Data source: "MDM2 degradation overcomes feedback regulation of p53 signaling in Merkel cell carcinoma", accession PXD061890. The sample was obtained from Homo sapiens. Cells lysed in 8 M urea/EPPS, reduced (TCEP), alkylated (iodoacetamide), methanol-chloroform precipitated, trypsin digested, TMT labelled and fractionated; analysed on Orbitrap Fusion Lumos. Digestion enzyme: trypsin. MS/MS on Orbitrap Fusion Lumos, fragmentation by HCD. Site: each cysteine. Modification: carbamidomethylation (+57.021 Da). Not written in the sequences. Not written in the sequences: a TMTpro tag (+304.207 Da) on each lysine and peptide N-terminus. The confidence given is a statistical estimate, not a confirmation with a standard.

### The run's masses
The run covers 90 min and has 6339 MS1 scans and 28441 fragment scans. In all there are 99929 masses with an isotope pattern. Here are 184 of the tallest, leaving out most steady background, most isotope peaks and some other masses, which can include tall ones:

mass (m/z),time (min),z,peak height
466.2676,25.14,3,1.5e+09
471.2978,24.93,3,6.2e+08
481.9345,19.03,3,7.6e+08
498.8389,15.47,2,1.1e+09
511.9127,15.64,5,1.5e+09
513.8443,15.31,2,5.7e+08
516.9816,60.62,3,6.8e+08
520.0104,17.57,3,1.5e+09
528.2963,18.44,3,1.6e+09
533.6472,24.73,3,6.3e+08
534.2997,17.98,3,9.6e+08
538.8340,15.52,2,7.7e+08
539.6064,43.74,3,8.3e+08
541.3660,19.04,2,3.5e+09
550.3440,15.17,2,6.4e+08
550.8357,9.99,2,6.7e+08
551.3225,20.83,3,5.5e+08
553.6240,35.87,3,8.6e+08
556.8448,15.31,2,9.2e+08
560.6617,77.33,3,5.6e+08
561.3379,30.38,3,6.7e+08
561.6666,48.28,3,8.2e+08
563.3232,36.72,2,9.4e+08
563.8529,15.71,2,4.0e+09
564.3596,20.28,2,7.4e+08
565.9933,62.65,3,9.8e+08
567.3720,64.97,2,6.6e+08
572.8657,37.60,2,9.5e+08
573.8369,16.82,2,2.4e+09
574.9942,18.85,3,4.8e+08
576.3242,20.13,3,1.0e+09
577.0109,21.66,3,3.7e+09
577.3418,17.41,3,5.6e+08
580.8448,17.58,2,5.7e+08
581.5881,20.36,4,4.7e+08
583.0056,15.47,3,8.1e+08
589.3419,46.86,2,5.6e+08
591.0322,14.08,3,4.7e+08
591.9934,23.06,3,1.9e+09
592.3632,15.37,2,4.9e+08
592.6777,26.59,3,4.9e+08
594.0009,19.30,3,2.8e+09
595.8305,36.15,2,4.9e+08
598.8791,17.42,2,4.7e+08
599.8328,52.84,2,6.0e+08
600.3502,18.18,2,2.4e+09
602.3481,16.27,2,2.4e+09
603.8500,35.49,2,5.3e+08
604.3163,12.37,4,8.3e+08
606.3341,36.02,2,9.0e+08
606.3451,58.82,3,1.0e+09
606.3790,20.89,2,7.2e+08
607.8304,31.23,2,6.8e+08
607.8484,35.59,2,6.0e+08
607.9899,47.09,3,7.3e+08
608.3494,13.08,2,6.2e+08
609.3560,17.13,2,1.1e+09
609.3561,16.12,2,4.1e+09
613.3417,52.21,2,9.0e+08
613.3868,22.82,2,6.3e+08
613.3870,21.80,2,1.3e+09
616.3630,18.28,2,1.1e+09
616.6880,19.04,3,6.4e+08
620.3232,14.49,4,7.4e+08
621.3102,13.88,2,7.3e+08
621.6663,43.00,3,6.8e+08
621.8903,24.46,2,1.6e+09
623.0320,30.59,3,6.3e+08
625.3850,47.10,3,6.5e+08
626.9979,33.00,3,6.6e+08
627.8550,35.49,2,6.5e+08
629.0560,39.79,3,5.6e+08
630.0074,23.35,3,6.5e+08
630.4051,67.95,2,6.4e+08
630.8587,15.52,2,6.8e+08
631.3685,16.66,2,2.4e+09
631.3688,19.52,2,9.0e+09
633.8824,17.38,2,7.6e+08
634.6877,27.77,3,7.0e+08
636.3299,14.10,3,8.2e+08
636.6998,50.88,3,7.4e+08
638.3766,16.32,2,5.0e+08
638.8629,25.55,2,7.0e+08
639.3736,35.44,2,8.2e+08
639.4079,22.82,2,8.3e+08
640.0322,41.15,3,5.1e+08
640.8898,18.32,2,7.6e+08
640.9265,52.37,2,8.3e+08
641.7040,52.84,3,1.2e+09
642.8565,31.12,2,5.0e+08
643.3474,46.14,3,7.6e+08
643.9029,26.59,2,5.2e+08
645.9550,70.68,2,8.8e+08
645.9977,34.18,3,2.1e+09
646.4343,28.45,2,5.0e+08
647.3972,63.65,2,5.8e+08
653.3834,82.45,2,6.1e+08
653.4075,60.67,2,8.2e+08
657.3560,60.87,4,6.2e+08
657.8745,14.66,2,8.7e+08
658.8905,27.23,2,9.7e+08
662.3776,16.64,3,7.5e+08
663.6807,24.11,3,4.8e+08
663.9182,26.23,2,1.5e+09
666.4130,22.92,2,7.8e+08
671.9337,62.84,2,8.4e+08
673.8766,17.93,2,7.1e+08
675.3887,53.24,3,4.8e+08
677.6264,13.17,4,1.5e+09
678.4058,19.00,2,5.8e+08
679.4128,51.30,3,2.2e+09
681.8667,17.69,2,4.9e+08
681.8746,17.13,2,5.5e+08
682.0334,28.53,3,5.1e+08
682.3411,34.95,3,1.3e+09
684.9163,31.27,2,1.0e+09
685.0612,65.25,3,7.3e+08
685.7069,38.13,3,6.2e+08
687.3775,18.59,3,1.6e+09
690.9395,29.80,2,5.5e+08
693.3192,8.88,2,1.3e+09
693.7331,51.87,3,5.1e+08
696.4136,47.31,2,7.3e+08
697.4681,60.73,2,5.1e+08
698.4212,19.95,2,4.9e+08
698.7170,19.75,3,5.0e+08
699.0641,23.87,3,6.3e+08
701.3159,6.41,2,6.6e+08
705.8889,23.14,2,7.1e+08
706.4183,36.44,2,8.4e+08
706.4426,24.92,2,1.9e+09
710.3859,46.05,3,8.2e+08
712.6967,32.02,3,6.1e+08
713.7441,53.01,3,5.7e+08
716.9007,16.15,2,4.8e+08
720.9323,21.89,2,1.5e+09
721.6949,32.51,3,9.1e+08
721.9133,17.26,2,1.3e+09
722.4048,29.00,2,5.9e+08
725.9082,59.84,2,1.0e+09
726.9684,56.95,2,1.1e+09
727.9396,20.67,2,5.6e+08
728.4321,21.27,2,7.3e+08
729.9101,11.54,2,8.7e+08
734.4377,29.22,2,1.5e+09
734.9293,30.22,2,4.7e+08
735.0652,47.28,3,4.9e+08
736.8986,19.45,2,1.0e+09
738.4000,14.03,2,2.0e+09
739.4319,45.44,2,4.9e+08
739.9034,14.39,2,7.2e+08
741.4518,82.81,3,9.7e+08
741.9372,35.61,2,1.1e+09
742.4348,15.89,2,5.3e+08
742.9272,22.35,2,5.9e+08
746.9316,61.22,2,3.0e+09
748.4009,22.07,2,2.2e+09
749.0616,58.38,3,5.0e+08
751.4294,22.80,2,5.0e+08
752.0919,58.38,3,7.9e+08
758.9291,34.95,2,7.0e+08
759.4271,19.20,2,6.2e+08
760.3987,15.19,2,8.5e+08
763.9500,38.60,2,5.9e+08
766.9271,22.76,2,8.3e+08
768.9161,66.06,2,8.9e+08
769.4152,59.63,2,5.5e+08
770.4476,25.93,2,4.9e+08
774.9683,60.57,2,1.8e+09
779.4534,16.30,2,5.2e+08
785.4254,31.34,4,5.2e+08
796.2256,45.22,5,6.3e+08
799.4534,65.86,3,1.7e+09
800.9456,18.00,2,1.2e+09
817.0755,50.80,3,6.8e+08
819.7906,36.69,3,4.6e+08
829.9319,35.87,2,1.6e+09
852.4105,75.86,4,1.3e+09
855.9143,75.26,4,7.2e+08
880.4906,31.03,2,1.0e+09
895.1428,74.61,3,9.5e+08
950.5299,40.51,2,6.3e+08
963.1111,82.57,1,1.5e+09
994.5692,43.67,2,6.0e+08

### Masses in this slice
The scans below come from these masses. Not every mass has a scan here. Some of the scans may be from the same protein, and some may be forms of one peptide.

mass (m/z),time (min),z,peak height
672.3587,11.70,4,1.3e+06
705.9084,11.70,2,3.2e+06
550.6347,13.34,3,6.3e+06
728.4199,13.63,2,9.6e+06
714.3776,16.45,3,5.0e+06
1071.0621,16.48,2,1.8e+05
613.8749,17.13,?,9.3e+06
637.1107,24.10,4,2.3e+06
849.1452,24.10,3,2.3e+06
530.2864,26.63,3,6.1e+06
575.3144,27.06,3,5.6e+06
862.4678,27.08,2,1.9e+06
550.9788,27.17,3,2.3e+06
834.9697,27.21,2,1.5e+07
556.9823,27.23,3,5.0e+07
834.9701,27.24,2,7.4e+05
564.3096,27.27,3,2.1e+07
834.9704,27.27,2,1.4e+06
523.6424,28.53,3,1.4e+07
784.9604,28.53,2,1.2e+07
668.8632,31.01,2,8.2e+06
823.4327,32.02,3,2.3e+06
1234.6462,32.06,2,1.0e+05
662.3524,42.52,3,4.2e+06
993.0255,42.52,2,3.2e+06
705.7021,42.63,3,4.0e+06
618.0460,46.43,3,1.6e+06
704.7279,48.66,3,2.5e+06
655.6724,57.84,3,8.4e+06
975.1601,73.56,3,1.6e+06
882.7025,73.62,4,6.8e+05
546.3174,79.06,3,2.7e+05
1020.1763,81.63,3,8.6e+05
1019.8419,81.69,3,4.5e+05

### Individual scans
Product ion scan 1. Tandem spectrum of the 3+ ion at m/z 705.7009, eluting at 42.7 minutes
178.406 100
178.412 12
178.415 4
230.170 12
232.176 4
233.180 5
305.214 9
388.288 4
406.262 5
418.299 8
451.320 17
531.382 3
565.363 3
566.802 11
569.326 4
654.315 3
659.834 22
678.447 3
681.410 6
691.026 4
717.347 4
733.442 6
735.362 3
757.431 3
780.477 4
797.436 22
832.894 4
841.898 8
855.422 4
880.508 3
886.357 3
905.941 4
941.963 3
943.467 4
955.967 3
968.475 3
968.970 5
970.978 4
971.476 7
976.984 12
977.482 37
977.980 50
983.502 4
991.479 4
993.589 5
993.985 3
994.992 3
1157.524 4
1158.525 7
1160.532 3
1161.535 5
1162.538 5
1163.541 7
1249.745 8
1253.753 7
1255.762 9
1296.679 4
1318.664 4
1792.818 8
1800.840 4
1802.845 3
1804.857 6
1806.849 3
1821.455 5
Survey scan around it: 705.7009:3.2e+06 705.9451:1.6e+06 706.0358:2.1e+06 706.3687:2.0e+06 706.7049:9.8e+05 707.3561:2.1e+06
Proposed sequence: unknown

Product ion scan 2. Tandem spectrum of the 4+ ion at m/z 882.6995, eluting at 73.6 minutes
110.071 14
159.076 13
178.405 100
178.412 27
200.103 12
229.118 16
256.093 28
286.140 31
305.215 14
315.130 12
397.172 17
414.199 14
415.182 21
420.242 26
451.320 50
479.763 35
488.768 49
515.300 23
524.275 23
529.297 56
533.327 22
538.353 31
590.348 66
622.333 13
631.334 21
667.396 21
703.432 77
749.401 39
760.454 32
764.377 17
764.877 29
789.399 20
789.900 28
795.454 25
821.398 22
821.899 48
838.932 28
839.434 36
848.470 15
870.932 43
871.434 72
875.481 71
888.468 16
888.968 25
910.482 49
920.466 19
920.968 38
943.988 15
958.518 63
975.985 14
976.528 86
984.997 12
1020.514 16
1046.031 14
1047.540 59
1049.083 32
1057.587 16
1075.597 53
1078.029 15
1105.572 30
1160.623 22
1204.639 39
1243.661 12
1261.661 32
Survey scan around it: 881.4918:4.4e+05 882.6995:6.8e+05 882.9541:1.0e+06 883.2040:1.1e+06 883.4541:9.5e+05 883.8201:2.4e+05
Proposed sequence: DLGLGDTVEGLDAQVVNGYM(ox)IHDQESK, almost certain, 99%
Source protein: Squalene monooxygenase (SQLE, Q14534)
Peak assignments:
imm. H 110.071
AQ internal 200.103
VE internal 229.118
LGD internal 286.140
tag ion 305.215
DAQ internal 315.130
DAQV internal 414.199
EGLD internal 415.182
b1 420.242
y1 451.320
y6 2+ 524.275
b2 533.327
y2 538.353
b3 590.348
y3 667.396
b4 703.432
b5 760.454
y10 2+ 764.377
y10 2+ 13C 764.877
y11-CH4SO 2+ 789.399
y11-CH4SO 2+ 13C 789.900
y4 795.454
y11 2+ 821.398
y12-CH4SO 2+ 838.932
y12-CH4SO 2+ 13C 839.434
y12 2+ 870.932
y12 2+ 13C 871.434
b6 875.481
y13-CH4SO 2+ 888.468
y13-CH4SO 2+ 13C 888.968
y5 910.482
y13 2+ 920.466
y13 2+ 13C 920.968
b7-H2O 958.518
y14-NH3 2+ 975.985
b7 976.528
y6 1047.540
b8-H2O 1057.587
b8 1075.597
y7 1160.623
b9 1204.639
b10-H2O 1243.661
b10 1261.661

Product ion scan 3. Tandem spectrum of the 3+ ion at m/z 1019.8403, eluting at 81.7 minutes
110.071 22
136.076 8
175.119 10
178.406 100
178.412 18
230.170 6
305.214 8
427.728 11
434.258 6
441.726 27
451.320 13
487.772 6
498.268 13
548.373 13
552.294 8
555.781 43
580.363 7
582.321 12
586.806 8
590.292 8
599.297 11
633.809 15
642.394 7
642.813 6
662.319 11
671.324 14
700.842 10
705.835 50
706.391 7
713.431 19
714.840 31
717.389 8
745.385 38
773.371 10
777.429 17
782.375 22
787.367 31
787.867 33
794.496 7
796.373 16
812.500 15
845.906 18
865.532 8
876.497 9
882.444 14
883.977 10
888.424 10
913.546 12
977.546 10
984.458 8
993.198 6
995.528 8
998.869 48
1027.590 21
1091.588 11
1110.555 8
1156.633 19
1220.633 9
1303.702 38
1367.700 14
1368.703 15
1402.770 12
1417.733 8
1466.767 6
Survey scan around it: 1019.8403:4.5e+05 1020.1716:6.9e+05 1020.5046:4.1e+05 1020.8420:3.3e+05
Proposed sequence: YNYHLDSSGSYVFENTVATVM(ox)ALR, almost certain, 99%
Source protein: Alanine--tRNA ligase, cytoplasmic (AARS1, P49588)
Peak assignments:
imm. H 110.071
imm. Y 136.076
y1 175.119
tag ion 305.214
b4 2+ 441.726
b5 2+ 498.268
b6 2+ 555.781
b2 582.321
b7-H2O 2+ 590.292
b7 2+ 599.297
b8-H2O 2+ 633.809
y6-CH4SO 642.394
b8 2+ 642.813
b9-H2O 2+ 662.319
b9 2+ 671.324
b10-H2O 2+ 705.835
y6 706.391
y7-CH4SO 713.431
b10 2+ 714.840
a3 717.389
b3 745.385
y7 777.429
b11-H2O 2+ 787.367
b11-H2O 2+ 13C 787.867
b11 2+ 796.373
y8-CH4SO 812.500
b12 2+ 845.906
y8 876.497
b4 882.444
y9-CH4SO 913.546
y9 977.546
b5 995.528
y10-CH4SO 1027.590
y10 1091.588
b6 1110.555
y11-CH4SO 1156.633
y11 1220.633
y12-CH4SO 1303.702
y12 1367.700
y12 13C 1368.703
y13-CH4SO 1402.770
y13 1466.767

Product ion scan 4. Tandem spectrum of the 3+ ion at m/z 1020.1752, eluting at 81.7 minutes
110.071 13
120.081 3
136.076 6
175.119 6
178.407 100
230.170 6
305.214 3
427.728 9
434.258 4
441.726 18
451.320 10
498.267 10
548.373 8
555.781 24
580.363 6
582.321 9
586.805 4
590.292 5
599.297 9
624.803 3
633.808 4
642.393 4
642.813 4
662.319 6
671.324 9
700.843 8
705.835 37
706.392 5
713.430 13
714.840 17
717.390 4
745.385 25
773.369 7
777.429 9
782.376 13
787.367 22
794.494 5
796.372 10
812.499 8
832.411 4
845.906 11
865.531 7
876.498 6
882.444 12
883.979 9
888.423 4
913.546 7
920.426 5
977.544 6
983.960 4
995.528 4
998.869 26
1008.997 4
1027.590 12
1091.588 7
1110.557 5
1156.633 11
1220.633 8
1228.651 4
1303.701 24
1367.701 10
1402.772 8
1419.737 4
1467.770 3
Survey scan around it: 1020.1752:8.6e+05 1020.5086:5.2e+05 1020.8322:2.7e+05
Proposed sequence: YNYHLDSSGSYVFENTVATVM(ox)ALR selected as M+1, almost certain, 99%
Source protein: Alanine--tRNA ligase, cytoplasmic (AARS1, P49588)
Peak assignments:
imm. H 110.071
imm. F 120.081
imm. Y 136.076
y1 175.119
tag ion 305.214
b4 2+ 441.726
b5 2+ 498.267
b6 2+ 555.781
b2 582.321
b7-H2O 2+ 590.292
b7 2+ 599.297
b8-H2O 2+ 633.808
y6-CH4SO 642.393
b8 2+ 642.813
b9-H2O 2+ 662.319
b9 2+ 671.324
b10-H2O 2+ 705.835
y6 706.392
y7-CH4SO 713.430
b10 2+ 714.840
a3 717.390
b3 745.385
y7 777.429
b11-H2O 2+ 787.367
b11 2+ 796.372
y8-CH4SO 812.499
b12 2+ 845.906
y8 876.498
b4 882.444
y9-CH4SO 913.546
y9 977.544
b14 2+ 983.960
b5 995.528
y10-CH4SO 1027.590
y10 1091.588
b6 1110.557
y11-CH4SO 1156.633
y11 1220.633
y12-CH4SO 1303.701
y12 1367.701
y13-CH4SO 1402.772

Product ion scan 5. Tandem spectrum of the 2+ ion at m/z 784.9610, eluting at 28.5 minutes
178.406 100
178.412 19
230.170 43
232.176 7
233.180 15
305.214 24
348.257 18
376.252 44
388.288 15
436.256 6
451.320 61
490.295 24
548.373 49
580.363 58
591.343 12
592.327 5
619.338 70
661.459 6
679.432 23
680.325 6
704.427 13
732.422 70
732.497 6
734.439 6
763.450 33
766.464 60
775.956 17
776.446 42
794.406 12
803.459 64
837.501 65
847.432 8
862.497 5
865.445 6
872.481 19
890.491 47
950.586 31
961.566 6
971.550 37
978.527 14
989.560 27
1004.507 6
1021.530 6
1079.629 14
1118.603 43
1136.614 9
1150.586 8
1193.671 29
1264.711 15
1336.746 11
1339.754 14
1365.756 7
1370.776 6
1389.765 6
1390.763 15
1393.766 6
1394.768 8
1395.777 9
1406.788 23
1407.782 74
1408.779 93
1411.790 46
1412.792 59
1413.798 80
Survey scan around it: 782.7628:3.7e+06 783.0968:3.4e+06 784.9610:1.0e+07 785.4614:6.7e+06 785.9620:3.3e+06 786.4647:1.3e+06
Proposed sequence: ANELASVEK, almost certain, 99%
Source protein: Guanine nucleotide exchange protein SMCR8 (SMCR8, Q8TEV9)
Peak assignments:
tag ion 305.214
a1 348.257
b1 376.252
y1 451.320
b2 490.295
y2 580.363
a3 591.343
b3 619.338
y3 679.432
a4 704.427
b4 732.422
y4 766.464
prec-H2O 2+ 775.956
prec-NH3 2+ 776.446
b5 803.459
y5 837.501
a6 862.497
b6-H2O 872.481
b6 890.491
y6 950.586
a7 961.566
b7-H2O 971.550
b7 989.560
y7 1079.629
b8 1118.603
y8 1193.671

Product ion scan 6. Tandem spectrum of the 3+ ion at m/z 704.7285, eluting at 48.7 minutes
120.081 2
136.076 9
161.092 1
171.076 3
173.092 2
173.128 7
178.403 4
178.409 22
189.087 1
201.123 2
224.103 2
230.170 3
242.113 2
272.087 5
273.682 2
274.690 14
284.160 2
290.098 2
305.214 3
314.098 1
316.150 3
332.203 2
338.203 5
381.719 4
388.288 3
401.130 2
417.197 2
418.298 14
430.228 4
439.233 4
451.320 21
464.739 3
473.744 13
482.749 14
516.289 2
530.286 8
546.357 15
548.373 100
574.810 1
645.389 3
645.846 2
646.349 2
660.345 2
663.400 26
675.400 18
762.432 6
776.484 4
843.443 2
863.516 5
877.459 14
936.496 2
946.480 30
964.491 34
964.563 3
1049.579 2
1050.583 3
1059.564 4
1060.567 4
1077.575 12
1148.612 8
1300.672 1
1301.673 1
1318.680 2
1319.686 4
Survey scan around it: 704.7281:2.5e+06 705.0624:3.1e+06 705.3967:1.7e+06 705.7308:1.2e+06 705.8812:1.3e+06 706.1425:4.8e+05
Proposed sequence: LQESDSLATSIDPK, almost certain, 99%
Source protein: Forkhead box protein N2 (FOXN2, P32314)
Peak assignments:
TS-CO internal 161.092
TS-H2O internal 171.076
AT internal 173.092
SL-CO internal 173.128
TS internal 189.087
SL internal 201.123
SDS-H2O internal 272.087
y2 2+ 274.690
SDS internal 290.098
tag ion 305.214
DSL internal 316.150
y3 2+ 332.203
TSID internal 417.197
b1 418.298
y1 451.320
b2 546.357
y2 548.373
y3-H2O 645.389
y3 663.400
b3 675.400
b4 762.432
y4 776.484
y5 863.516
b5 877.459
a6 936.496
b6-H2O 946.480
b6 964.491
y6 964.563
a7 1049.579
a7 13C 1050.583
b7-H2O 1059.564
b7-H2O 13C 1060.567
b7 1077.575
b8 1148.612
b10-H2O 1318.680

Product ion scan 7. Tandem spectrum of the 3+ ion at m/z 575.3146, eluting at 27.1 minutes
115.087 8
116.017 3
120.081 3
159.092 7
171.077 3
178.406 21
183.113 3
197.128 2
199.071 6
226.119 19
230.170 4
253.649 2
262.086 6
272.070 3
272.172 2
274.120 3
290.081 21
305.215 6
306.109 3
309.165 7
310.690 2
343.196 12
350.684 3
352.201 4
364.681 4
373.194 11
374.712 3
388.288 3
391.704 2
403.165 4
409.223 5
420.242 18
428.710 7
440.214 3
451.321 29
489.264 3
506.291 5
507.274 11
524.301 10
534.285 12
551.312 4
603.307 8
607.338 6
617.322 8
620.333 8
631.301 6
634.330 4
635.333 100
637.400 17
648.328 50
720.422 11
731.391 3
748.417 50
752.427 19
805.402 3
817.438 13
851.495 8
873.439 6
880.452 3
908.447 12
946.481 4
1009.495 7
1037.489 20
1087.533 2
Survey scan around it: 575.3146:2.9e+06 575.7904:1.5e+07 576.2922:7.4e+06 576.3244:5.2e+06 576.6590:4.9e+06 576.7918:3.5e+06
Proposed sequence: DNNPQVDWK, almost certain, 99%
Source protein: Epithelial sodium channel subunit alpha (SCNN1A, P37088)
Peak assignments:
imm. W 159.092
tag ion 305.215
y2-NH3 2+ 310.690
b1 420.242
PQVD internal 440.214
y1 451.321
a2 506.291
b2 534.285
a3 620.333
b3-NH3 631.301
y2 637.400
b3 648.328
y3 752.427
y4 851.495
b5 873.439
b7 1087.533

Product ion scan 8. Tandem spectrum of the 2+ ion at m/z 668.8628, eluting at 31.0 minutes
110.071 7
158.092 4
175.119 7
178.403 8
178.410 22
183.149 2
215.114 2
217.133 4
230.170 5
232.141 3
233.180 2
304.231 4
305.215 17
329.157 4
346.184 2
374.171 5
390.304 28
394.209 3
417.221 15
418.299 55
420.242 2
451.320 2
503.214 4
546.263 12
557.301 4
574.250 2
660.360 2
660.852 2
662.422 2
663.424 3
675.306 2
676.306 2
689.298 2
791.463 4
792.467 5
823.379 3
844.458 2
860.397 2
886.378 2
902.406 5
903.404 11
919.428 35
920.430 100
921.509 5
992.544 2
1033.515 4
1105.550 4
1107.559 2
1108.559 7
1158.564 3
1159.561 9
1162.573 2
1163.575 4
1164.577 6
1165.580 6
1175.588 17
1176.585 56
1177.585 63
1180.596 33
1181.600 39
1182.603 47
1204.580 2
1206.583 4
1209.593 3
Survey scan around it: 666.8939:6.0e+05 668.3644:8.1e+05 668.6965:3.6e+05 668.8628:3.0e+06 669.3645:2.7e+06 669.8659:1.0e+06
Proposed sequence: IPFEEANGR, almost certain, 99%
Source protein: Sentrin-specific protease 6 (SENP6, Q9GZR1)
Peak assignments:
y1-NH3 158.092
y1 175.119
y2-NH3 215.114
y2 232.141
tag ion 305.215
y3-NH3 329.157
y3 346.184
PFE internal 374.171
a1 390.304
y4 417.221
b1 418.299
PFEE internal 503.214
y5 546.263
PFEEA internal 574.250
b3 662.422
y6 675.306
b4 791.463
y8-NH3 902.406
y8 919.428

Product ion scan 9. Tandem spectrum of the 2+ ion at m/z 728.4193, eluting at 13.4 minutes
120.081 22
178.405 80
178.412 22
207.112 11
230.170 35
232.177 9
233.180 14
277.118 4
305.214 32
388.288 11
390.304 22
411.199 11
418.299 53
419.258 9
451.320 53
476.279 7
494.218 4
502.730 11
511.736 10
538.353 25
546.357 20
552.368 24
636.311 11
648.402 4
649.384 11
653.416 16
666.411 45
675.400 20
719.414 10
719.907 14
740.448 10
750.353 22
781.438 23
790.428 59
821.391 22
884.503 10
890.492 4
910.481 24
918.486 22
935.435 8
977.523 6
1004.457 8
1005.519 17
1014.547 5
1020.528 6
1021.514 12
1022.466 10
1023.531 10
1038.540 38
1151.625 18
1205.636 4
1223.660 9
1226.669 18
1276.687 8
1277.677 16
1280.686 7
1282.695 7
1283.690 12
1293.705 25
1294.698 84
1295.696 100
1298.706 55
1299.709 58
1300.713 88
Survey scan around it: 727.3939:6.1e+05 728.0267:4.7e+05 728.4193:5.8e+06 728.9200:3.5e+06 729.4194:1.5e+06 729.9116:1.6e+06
Proposed sequence: LQEDQSK, almost certain, 99%
Source protein: Sentrin-specific protease 6 (SENP6, Q9GZR1)
Peak assignments:
tag ion 305.214
a1 390.304
b1 418.299
y1 451.320
y2 538.353
b2 546.357
y3-H2O 648.402
y3-NH3 649.384
y3 666.411
b3 675.400
prec-H2O 2+ 719.414
prec-NH3 2+ 719.907
y4 781.438
b4 790.428
a5 890.492
y5 910.481
b5 918.486
a6 977.523
b6 1005.519
y6-H2O 1020.528
y6-NH3 1021.514
y6 1038.540

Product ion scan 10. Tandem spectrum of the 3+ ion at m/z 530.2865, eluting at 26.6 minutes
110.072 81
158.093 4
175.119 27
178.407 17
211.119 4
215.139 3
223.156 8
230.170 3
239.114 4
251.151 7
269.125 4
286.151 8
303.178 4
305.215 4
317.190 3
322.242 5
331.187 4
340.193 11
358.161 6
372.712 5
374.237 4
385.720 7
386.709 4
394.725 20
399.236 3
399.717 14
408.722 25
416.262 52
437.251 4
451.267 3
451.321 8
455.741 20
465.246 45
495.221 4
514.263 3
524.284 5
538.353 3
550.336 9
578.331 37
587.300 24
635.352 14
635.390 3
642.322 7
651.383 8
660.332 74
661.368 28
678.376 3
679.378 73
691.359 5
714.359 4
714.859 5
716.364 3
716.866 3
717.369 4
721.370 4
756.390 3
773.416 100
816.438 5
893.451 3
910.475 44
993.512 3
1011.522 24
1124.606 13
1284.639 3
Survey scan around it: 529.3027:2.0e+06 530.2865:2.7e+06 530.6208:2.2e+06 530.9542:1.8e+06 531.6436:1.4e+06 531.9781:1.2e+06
Proposed sequence: CLTHLEDLQR, almost certain, 99%
Source protein: Sentrin-specific protease 6 (SENP6, Q9GZR1)
Peak assignments:
imm. H 110.072
y1-NH3 158.093
y1 175.119
TH-CO internal 211.119
LT internal 215.139
HL-CO internal 223.156
TH internal 239.114
HL internal 251.151
y2-NH3 286.151
y2 303.178
tag ion 305.215
LED internal 358.161
y3-NH3 399.236
b4-H2O 2+ 399.717
b4 2+ 408.722
y3 416.262
a1 437.251
y7 2+ 455.741
b1 465.246
HLED internal 495.221
y4-NH3 514.263
prec-H2O 3+ 524.284
a2 550.336
b2 578.331
b7 2+ 587.300
y5-H2O 642.322
a3 651.383
y5 660.332
b3-H2O 661.368
b3 679.378
y6-NH3 756.390
y6 773.416
b4 816.438
y7-NH3 893.451
y7 910.475
y8-H2O 993.512
y8 1011.522
y9 1124.606

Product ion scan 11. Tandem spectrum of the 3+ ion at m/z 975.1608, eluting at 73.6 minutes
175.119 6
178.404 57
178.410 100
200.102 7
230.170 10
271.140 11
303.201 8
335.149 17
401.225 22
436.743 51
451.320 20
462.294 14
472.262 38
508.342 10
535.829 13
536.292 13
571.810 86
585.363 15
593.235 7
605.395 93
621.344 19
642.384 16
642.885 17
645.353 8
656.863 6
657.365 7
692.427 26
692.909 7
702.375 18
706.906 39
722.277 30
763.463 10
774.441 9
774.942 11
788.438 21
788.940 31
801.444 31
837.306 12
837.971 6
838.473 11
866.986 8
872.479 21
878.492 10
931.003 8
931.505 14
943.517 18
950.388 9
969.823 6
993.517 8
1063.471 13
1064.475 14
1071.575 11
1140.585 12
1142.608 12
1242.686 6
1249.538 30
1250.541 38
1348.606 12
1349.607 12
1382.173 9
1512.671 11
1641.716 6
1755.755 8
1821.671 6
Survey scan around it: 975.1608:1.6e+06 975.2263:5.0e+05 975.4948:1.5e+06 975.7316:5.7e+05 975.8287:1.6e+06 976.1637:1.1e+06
Proposed sequence: KGEFVNEYVGELIDEEECR, almost certain, 99%
Source protein: Histone-lysine N-methyltransferase, H3 lysine-36 specific (NSD1, Q96L73) (or a close relative)
Peak assignments:
y1 175.119
y2 335.149
b3 2+ 462.294
b4 2+ 535.829
b5 2+ 585.363
y4 593.235
b6 2+ 642.384
b6 2+ 13C 642.885
b7 2+ 706.906
y5 722.277
b8 2+ 788.438
b8 2+ 13C 788.940
y6 837.306
b9 2+ 837.971
b9 2+ 13C 838.473
b11 2+ 931.003
b11 2+ 13C 931.505
y7 950.388
y8 1063.471
y8 13C 1064.475
y10 1249.538
y10 13C 1250.541
y11 1348.606
y11 13C 1349.607

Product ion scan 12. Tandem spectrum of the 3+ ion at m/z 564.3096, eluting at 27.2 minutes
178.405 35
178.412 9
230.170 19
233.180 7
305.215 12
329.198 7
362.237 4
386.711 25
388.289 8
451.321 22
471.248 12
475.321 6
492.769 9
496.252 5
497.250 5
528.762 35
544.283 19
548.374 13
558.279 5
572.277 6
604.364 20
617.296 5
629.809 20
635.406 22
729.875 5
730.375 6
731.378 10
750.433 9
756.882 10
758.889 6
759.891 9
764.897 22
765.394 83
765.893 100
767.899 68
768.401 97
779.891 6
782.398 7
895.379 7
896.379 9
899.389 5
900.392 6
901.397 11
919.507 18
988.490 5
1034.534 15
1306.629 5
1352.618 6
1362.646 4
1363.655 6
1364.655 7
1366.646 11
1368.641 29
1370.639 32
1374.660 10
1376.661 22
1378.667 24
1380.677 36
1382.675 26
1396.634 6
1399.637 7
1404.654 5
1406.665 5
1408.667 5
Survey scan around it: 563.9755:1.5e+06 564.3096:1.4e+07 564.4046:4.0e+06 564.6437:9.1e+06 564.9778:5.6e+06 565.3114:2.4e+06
Proposed sequence: GLEVTDDSPK plus a sodium ion in place of a proton (+21.982 Da), site not determined, about even, 40%
Source protein: Alanine--tRNA ligase, cytoplasmic (AARS1, P49588), if the peptide is right
Peak assignments:
tag ion 305.215
b1 362.237
y4 2+ 386.711
y1 451.321
b2 475.321
y7 2+ 544.283
y2 548.374
b3 604.364
y3 635.406
b6 919.507
y6 988.490

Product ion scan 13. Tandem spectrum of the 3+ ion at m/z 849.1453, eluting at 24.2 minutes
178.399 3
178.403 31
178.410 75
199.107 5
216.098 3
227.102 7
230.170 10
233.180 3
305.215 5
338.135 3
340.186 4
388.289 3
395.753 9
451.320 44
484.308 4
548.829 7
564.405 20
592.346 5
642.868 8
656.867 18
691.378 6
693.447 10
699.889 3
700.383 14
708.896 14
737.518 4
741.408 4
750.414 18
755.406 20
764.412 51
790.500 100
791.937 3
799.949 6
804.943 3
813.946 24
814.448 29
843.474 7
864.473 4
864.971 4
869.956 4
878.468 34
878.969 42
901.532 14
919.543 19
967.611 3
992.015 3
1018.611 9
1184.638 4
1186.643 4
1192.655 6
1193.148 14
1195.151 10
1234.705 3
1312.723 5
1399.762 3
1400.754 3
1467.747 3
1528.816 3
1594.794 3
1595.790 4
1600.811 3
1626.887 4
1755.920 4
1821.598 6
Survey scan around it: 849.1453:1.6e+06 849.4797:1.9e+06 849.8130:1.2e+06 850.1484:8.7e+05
Proposed sequence: KTEESESQVEPEIK, almost certain, 99%
Source protein: Sentrin-specific protease 6 (SENP6, Q9GZR1)
Peak assignments:
EP-CO internal 199.107
SQ internal 216.098
EP internal 227.102
tag ion 305.215
PEI internal 340.186
y4 2+ 395.753
y1 451.320
b3 2+ 484.308
b4 2+ 548.829
y2 564.405
b5 2+ 592.346
b6 2+ 656.867
b7-H2O 2+ 691.378
y3 693.447
b7 2+ 700.383
b1 737.518
b8-H2O 2+ 755.406
b8 2+ 764.412
y4 790.500
b9-H2O 2+ 804.943
b9 2+ 813.946
b9 2+ 13C 814.448
prec-NH3 3+ 843.474
b10-NH3 2+ 869.956
b10 2+ 878.468
b10 2+ 13C 878.969
y5-H2O 901.532
y5 919.543
b3 967.611
y6 1018.611
b6 1312.723
b7 1399.762
b7 13C 1400.754
b9 1626.887
b10 1755.920

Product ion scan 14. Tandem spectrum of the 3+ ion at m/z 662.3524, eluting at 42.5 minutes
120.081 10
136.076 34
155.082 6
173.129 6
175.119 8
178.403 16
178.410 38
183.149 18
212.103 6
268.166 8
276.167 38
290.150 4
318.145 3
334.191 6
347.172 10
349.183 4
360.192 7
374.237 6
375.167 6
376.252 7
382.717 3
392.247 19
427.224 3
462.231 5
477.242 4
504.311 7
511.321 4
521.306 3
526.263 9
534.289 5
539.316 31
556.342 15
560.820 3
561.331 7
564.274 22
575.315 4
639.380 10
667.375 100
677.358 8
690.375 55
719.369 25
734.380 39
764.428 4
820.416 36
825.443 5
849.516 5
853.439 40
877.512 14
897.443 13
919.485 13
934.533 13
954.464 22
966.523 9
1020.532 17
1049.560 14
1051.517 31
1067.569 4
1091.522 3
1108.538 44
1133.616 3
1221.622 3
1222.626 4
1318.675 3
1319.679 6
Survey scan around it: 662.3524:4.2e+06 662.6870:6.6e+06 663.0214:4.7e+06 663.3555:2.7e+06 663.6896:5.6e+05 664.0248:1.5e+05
Proposed sequence: SFQPLGPGYGISQSSR, almost certain, 99%
Source protein: Isoform 3 of CLIP-associating protein 2 (CLASP2, O75122-3)
Peak assignments:
imm. F 120.081
imm. Y 136.076
GP internal 155.082
y1 175.119
GPG internal 212.103
PLG internal 268.166
PGY internal 318.145
y3 349.183
GPGY internal 375.167
b1 392.247
y4 477.242
a2 511.321
b2-H2O 521.306
y10 2+ 526.263
b2 539.316
y5 564.274
a3 639.380
b3 667.375
y6 677.358
y7 734.380
b4 764.428
a5 849.516
b5 877.512
y8 897.443
b6 934.533
y9 954.464
y10 1051.517
y11-NH3 1091.522
y11 1108.538
y12 1221.622
y12 13C 1222.626
y13 1318.675

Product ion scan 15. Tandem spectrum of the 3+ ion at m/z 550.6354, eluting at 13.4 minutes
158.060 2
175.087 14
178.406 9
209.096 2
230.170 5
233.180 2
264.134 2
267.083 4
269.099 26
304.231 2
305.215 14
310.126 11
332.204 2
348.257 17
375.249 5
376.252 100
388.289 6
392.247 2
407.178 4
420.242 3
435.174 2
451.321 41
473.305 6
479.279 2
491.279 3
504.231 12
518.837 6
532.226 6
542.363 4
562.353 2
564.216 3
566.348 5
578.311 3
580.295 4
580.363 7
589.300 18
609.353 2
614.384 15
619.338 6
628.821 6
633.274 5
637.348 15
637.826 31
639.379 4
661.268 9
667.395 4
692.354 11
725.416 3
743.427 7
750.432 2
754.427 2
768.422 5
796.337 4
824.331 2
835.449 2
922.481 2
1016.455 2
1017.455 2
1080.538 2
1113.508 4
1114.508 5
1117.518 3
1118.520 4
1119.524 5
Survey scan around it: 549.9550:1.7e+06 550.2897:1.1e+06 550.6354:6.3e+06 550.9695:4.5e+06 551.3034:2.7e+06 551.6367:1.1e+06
Proposed sequence: SSASIGDM(ox)EK selected as M+1, highly likely, 90%
Source protein: Histone-lysine N-methyltransferase, H3 lysine-36 specific (NSD1, Q96L73)
Peak assignments:
tag ion 305.215
b1 392.247
y1 451.321
b2 479.279
y2-H2O 562.353
y2 580.363
a4 609.353
b4-H2O 619.338
b4 637.348
b5 750.432
y5-CH4SO 835.449
b7 922.481

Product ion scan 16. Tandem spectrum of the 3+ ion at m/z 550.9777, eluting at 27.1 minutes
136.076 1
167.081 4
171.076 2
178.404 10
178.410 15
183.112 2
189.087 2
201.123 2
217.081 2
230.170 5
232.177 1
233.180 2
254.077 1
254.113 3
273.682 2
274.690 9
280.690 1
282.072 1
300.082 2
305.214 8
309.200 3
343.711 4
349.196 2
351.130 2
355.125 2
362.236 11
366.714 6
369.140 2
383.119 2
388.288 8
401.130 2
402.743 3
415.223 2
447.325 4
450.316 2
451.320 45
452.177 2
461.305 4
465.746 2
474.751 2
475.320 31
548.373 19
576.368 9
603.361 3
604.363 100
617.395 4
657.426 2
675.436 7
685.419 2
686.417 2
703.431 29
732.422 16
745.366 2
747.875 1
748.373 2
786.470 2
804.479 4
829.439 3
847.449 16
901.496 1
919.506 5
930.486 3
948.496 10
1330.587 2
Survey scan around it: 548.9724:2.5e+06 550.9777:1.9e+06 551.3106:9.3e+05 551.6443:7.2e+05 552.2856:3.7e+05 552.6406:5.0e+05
Proposed sequence: GLEVTDDS(-h2o)PK, highly likely, 85%
Source protein: Alanine--tRNA ligase, cytoplasmic (AARS1, P49588)
Peak assignments:
S(-h2o)P internal 167.081
VT-H2O internal 183.112
TD-CO internal 189.087
VT internal 201.123
TD internal 217.081
y2 2+ 274.690
DDS(-h2o)-H2O internal 282.072
DDS(-h2o) internal 300.082
tag ion 305.214
y3 2+ 309.200
b1 362.236
y4 2+ 366.714
TDDS(-h2o) internal 401.130
y5-H2O 2+ 415.223
a2 447.325
y1 451.320
y6-H2O 2+ 465.746
y6 2+ 474.751
b2 475.320
y2 548.373
a3 576.368
b3 604.363
y3 617.395
a4 675.436
b4-H2O 685.419
b4 703.431
y4 732.422
b5-H2O 786.470
b5 804.479
y5-H2O 829.439
y5 847.449
b6-H2O 901.496
b6 919.506
y6-H2O 930.486
y6 948.496

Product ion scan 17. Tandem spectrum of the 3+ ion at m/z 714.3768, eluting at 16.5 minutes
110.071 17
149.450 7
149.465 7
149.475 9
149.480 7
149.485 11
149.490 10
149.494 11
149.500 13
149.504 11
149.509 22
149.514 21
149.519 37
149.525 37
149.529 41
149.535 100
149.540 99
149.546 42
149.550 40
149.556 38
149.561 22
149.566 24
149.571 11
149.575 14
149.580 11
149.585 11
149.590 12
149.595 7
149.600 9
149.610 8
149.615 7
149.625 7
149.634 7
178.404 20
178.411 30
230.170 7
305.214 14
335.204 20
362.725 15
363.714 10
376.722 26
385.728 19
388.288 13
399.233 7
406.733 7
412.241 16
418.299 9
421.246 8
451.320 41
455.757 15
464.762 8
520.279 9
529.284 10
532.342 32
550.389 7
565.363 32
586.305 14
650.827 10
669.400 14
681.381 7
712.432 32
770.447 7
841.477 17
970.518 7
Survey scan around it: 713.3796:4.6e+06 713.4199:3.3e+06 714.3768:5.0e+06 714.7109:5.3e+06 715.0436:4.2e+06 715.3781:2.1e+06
Proposed sequence: INHTASENEEFNK, almost certain, 99%
Source protein: Sentrin-specific protease 6 (SENP6, Q9GZR1)
Peak assignments:
imm. H 110.071
tag ion 305.214
b3 2+ 335.204
b4-H2O 2+ 376.722
b4 2+ 385.728
b5-H2O 2+ 412.241
b1 418.299
b5 2+ 421.246
y1 451.320
b6-H2O 2+ 455.757
b6 2+ 464.762
b7-H2O 2+ 520.279
b7 2+ 529.284
b2 532.342
y2 565.363
b8 2+ 586.305
b9 2+ 650.827
b3 669.400
y3 712.432
b4 770.447
b5 841.477
y5 970.518

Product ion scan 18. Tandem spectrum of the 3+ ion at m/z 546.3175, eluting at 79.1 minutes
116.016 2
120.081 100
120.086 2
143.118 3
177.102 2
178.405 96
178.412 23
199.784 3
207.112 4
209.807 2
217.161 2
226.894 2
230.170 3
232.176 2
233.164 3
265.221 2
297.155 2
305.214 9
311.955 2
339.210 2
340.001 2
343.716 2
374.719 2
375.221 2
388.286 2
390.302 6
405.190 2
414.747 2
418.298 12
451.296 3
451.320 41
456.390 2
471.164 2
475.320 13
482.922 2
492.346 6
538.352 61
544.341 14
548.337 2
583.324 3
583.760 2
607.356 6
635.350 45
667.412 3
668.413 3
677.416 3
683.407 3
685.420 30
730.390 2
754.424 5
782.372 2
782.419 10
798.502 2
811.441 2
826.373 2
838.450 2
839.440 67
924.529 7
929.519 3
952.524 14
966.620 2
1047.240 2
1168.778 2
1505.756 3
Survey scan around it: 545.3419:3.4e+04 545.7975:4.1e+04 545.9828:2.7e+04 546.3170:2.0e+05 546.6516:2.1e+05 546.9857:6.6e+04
Proposed sequence: LGCFGLFSK, about even, 50%; IGCFGLFSK, about even, 50%
The sequence fits with Ile and with Leu.
Source protein: DENN domain-containing protein 2B (DENND2B, P78524) (or a close relative)
Peak assignments under the best match:
imm. F 120.081
tag ion 305.214
a1 390.302
b1 418.298
y1 451.320
b2 475.320
y2 538.352
a3 607.356
b3 635.350
y3-H2O 667.412
y3 685.420
a4 754.424
b4 782.419
y4 798.502
a5 811.441
b5 839.440
a6 924.529
b6 952.524

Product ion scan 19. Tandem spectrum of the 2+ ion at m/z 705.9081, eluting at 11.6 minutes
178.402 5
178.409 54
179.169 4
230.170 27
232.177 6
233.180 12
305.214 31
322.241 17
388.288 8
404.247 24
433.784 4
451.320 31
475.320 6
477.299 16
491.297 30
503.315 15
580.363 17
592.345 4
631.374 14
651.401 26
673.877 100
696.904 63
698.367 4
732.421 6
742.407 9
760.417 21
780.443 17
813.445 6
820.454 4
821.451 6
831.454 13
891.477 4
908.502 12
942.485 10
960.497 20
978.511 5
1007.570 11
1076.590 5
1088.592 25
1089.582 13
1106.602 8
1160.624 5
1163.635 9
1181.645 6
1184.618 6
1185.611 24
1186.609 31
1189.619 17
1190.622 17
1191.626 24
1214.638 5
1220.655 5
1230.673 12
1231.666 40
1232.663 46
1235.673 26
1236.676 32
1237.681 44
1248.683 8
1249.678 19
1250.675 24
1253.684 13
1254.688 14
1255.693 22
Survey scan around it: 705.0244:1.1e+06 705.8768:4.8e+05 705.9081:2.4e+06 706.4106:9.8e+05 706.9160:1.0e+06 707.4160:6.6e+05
Proposed sequence: no reliable match

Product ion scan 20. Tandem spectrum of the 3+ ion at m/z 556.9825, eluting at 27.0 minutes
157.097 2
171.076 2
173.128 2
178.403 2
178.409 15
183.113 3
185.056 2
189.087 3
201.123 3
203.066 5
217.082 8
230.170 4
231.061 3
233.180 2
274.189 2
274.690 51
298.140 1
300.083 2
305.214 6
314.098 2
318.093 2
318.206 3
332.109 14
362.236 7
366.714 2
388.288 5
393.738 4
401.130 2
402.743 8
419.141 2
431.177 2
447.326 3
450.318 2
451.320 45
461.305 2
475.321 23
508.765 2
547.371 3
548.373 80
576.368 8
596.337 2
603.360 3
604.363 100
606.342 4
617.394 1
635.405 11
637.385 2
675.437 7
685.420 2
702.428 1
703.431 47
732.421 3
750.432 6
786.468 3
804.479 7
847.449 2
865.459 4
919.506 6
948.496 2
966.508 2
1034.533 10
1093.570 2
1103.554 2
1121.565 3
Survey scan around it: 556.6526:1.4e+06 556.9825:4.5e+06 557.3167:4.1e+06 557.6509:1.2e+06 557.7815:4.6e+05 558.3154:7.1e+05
Compared with scan 16, this peptide measures about 18.01 Da heavier. Shared peaks include scan 16's b2, b3, b4, b5, b6, y1, y2 and y2 2+. Moved by the same mass, divided by the ion's charge: scan 16's y3 to 635.405, y3 2+ to 318.206, y4 to 750.432, y5 to 865.459, y6 to 966.508.
Proposed sequence: GLEVTDDSPK, almost certain, 99%
Source protein: Alanine--tRNA ligase, cytoplasmic (AARS1, P49588)
Peak assignments:
VT-CO internal 173.128
VT-H2O internal 183.113
DS-H2O internal 185.056
TD-CO internal 189.087
VT internal 201.123
DS internal 203.066
TD internal 217.082
DD internal 231.061
y2 2+ 274.690
DDS-H2O internal 300.083
tag ion 305.214
TDD-H2O internal 314.098
DDS internal 318.093
y3 2+ 318.206
TDD internal 332.109
b1 362.236
y4-H2O 2+ 366.714
TDDS internal 419.141
VTDD internal 431.177
a2 447.326
y1 451.320
b2 475.321
y2 548.373
a3 576.368
b3 604.363
y3-H2O 617.394
y3 635.405
a4 675.437
b4-H2O 685.420
b4 703.431
y4-H2O 732.421
y4 750.432
b5-H2O 786.468
b5 804.479
y5-H2O 847.449
y5 865.459
b6 919.506
y6-H2O 948.496
y6 966.508
b7 1034.533
a8 1093.570
b8-H2O 1103.554
b8 1121.565

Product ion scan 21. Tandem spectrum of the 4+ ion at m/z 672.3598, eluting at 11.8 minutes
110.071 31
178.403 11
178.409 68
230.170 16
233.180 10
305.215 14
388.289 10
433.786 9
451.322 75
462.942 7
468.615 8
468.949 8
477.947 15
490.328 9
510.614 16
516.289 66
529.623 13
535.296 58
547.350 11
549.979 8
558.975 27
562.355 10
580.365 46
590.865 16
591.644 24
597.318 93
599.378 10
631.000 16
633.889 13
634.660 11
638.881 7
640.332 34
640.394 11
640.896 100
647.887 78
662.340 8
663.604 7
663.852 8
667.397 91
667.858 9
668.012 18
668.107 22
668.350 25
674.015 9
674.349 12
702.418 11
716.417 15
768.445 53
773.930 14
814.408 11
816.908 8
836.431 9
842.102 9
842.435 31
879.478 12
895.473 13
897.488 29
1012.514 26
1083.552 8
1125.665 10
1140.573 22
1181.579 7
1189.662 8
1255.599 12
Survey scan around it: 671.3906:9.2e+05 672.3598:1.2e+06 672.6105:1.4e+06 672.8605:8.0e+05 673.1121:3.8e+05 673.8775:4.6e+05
Proposed sequence: KELNSNHDGADETSEK, almost certain, 99%
Source protein: Isoform 2 of Protein SET (SET, Q01105-2)
Peak assignments:
imm. H 110.071
tag ion 305.215
b2 2+ 433.786
y1 451.322
b7 3+ 477.947
b3 2+ 490.328
b8 3+ 516.289
b9 3+ 535.296
b4 2+ 547.350
b10 3+ 558.975
y2-H2O 562.355
y2 580.365
b5 2+ 590.865
b11 3+ 597.318
b6-H2O 2+ 638.881
b12 3+ 640.332
b6 2+ 647.887
y3 667.397
prec-H2O 4+ 667.858
prec-NH3 4+ 668.107
b13 3+ 674.015
b13 3+ 13C 674.349
b7 2+ 716.417
y4 768.445
b8 2+ 773.930
y5-H2O 879.478
b11 2+ 895.473
y5 897.488
y6 1012.514
y7 1083.552
y8 1140.573
y9 1255.599

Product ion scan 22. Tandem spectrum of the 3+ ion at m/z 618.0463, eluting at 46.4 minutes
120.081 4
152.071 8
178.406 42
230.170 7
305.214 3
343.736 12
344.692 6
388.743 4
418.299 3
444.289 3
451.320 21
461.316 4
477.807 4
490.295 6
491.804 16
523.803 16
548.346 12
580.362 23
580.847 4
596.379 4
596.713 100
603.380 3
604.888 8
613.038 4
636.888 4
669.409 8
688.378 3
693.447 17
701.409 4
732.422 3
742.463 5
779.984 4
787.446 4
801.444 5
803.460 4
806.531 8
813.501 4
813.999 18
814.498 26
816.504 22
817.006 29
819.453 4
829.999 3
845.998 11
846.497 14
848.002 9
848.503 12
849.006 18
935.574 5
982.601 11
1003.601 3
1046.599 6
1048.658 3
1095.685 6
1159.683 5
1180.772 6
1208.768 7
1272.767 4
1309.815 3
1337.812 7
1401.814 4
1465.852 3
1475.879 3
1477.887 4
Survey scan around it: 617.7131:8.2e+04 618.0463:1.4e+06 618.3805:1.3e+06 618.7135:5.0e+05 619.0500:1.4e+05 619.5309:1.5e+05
Proposed sequence: RPM(ox)VIEIIEK, almost certain, 99%
Source protein: Complex I assembly factor TMEM126B, mitochondrial (TMEM126B, Q8IUX1)
Peak assignments:
tag ion 305.214
b3-NH3 2+ 344.692
y1 451.320
b1 461.316
b6 2+ 523.803
y2 580.362
prec-CH4SO 3+ 596.713
b8 2+ 636.888
b3-NH3 688.378
y3 693.447
b9 2+ 701.409
b4-NH3 787.446
y4 806.531
y5 935.574
b6-CH4SO 982.601
b6 1046.599
y6 1048.658
b7-CH4SO 1095.685
b7 1159.683
b8-CH4SO 1208.768
b8 1272.767
b9-CH4SO 1337.812
b9 1401.814

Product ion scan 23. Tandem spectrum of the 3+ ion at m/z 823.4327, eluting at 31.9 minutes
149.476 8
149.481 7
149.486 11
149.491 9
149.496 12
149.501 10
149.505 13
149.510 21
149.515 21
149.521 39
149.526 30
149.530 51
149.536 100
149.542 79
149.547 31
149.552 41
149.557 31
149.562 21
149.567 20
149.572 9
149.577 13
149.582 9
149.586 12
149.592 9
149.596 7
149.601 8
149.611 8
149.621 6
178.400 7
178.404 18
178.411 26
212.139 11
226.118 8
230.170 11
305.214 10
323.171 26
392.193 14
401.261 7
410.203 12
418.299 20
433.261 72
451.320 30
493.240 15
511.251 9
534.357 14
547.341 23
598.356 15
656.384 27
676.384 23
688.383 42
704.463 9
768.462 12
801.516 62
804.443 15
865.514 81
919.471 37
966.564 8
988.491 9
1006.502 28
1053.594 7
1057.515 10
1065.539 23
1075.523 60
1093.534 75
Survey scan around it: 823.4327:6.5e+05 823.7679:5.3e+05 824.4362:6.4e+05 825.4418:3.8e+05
Proposed sequence: LEEQDSSPPQSTPGLM(ox)K, almost certain, 99%
Source protein: Epithelial sodium channel subunit alpha (SCNN1A, P37088)
Peak assignments:
tag ion 305.214
PPQ internal 323.171
y5-CH4SO 2+ 401.261
SPPQ internal 410.203
b1 418.299
y5 2+ 433.261
y1 451.320
PPQST internal 511.251
y2-CH4SO 534.357
b2 547.341
y2 598.356
y10-CH4SO 2+ 656.384
b3 676.384
y10 2+ 688.383
y4-CH4SO 704.463
y4 768.462
y5-CH4SO 801.516
b4 804.443
y5 865.514
b5 919.471
y6 966.564
b6-H2O 988.491
b6 1006.502
y7 1053.594
a7 1065.539
b7-H2O 1075.523
b7 1093.534

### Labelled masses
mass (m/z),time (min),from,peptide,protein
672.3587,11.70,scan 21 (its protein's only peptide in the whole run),KELNSNHDGADETSEK,SET (rests on one peptide)
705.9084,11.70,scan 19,unknown,-
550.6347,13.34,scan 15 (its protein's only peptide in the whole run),SSASIGDM(ox)EK selected as M+1,NSD1 (rests on one peptide)
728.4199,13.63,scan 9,LQEDQSK,SENP6
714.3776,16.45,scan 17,INHTASENEEFNK,SENP6
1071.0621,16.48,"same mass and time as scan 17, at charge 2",INHTASENEEFNK,SENP6
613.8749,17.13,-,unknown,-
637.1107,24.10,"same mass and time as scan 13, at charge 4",KTEESESQVEPEIK,SENP6
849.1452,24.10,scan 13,KTEESESQVEPEIK,SENP6
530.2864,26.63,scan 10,CLTHLEDLQR,SENP6
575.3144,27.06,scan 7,DNNPQVDWK,SCNN1A
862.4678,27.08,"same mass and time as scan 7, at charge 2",DNNPQVDWK,SCNN1A
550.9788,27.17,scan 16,GLEVTDDS(-h2o)PK,AARS1
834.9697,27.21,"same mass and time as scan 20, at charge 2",GLEVTDDSPK,AARS1
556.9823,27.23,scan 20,GLEVTDDSPK,AARS1
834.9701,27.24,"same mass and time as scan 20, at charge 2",GLEVTDDSPK,AARS1
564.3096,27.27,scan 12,"GLEVTDDSPK plus a sodium ion in place of a proton (+21.982 Da), site not determined (only a guess)","AARS1, if the peptide is right"
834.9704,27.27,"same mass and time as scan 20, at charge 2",GLEVTDDSPK,AARS1
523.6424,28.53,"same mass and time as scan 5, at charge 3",ANELASVEK,SMCR8
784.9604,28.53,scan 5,ANELASVEK,SMCR8
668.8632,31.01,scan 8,IPFEEANGR,SENP6
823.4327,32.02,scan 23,LEEQDSSPPQSTPGLM(ox)K,SCNN1A
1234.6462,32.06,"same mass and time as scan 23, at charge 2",LEEQDSSPPQSTPGLM(ox)K,SCNN1A
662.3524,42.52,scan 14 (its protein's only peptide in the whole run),SFQPLGPGYGISQSSR,CLASP2 (rests on one peptide)
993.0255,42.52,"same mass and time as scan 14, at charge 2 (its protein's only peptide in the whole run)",SFQPLGPGYGISQSSR,CLASP2 (rests on one peptide)
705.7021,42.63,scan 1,unknown,-
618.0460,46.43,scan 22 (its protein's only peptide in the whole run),RPM(ox)VIEIIEK,TMEM126B (rests on one peptide)
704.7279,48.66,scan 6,LQESDSLATSIDPK,FOXN2
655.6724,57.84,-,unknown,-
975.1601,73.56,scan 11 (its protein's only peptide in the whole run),KGEFVNEYVGELIDEEECR,NSD1 (or a close relative) (rests on one peptide)
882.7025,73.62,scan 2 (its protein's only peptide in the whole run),DLGLGDTVEGLDAQVVNGYM(ox)IHDQESK,SQLE (rests on one peptide)
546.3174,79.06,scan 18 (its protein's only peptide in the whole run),LGCFGLFSK (I or L uncertain),DENND2B (or a close relative) (rests on one peptide)
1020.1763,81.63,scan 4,YNYHLDSSGSYVFENTVATVM(ox)ALR selected as M+1,AARS1
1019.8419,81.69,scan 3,YNYHLDSSGSYVFENTVATVM(ox)ALR,AARS1

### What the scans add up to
- Scans 3, 4, 16 and 20: 2 peptides of Alanine--tRNA ligase, cytoplasmic (AARS1, P49588). These scans cover residues 477-510 of its 968 residues. Scan 12 may belong here too.
- Scans 7 and 23: 2 peptides of Epithelial sodium channel subunit alpha (SCNN1A, P37088). These scans cover residues 6-22 and 212-220 of its 669 residues.
- Scans 8, 9, 10, 13 and 17: 5 peptides of Sentrin-specific protease 6 (SENP6, Q9GZR1). These scans cover residues 189-202, 227-236, 583-591, 864-876 and 1078-1084 of its 1112 residues.
- Scans 11 and 15: 2 peptides of Histone-lysine N-methyltransferase, H3 lysine-36 specific (NSD1, Q96L73). These scans cover residues 1240-1249 and 1964-1982 of its 2696 residues. 1 of the peptides could also come from a close relative.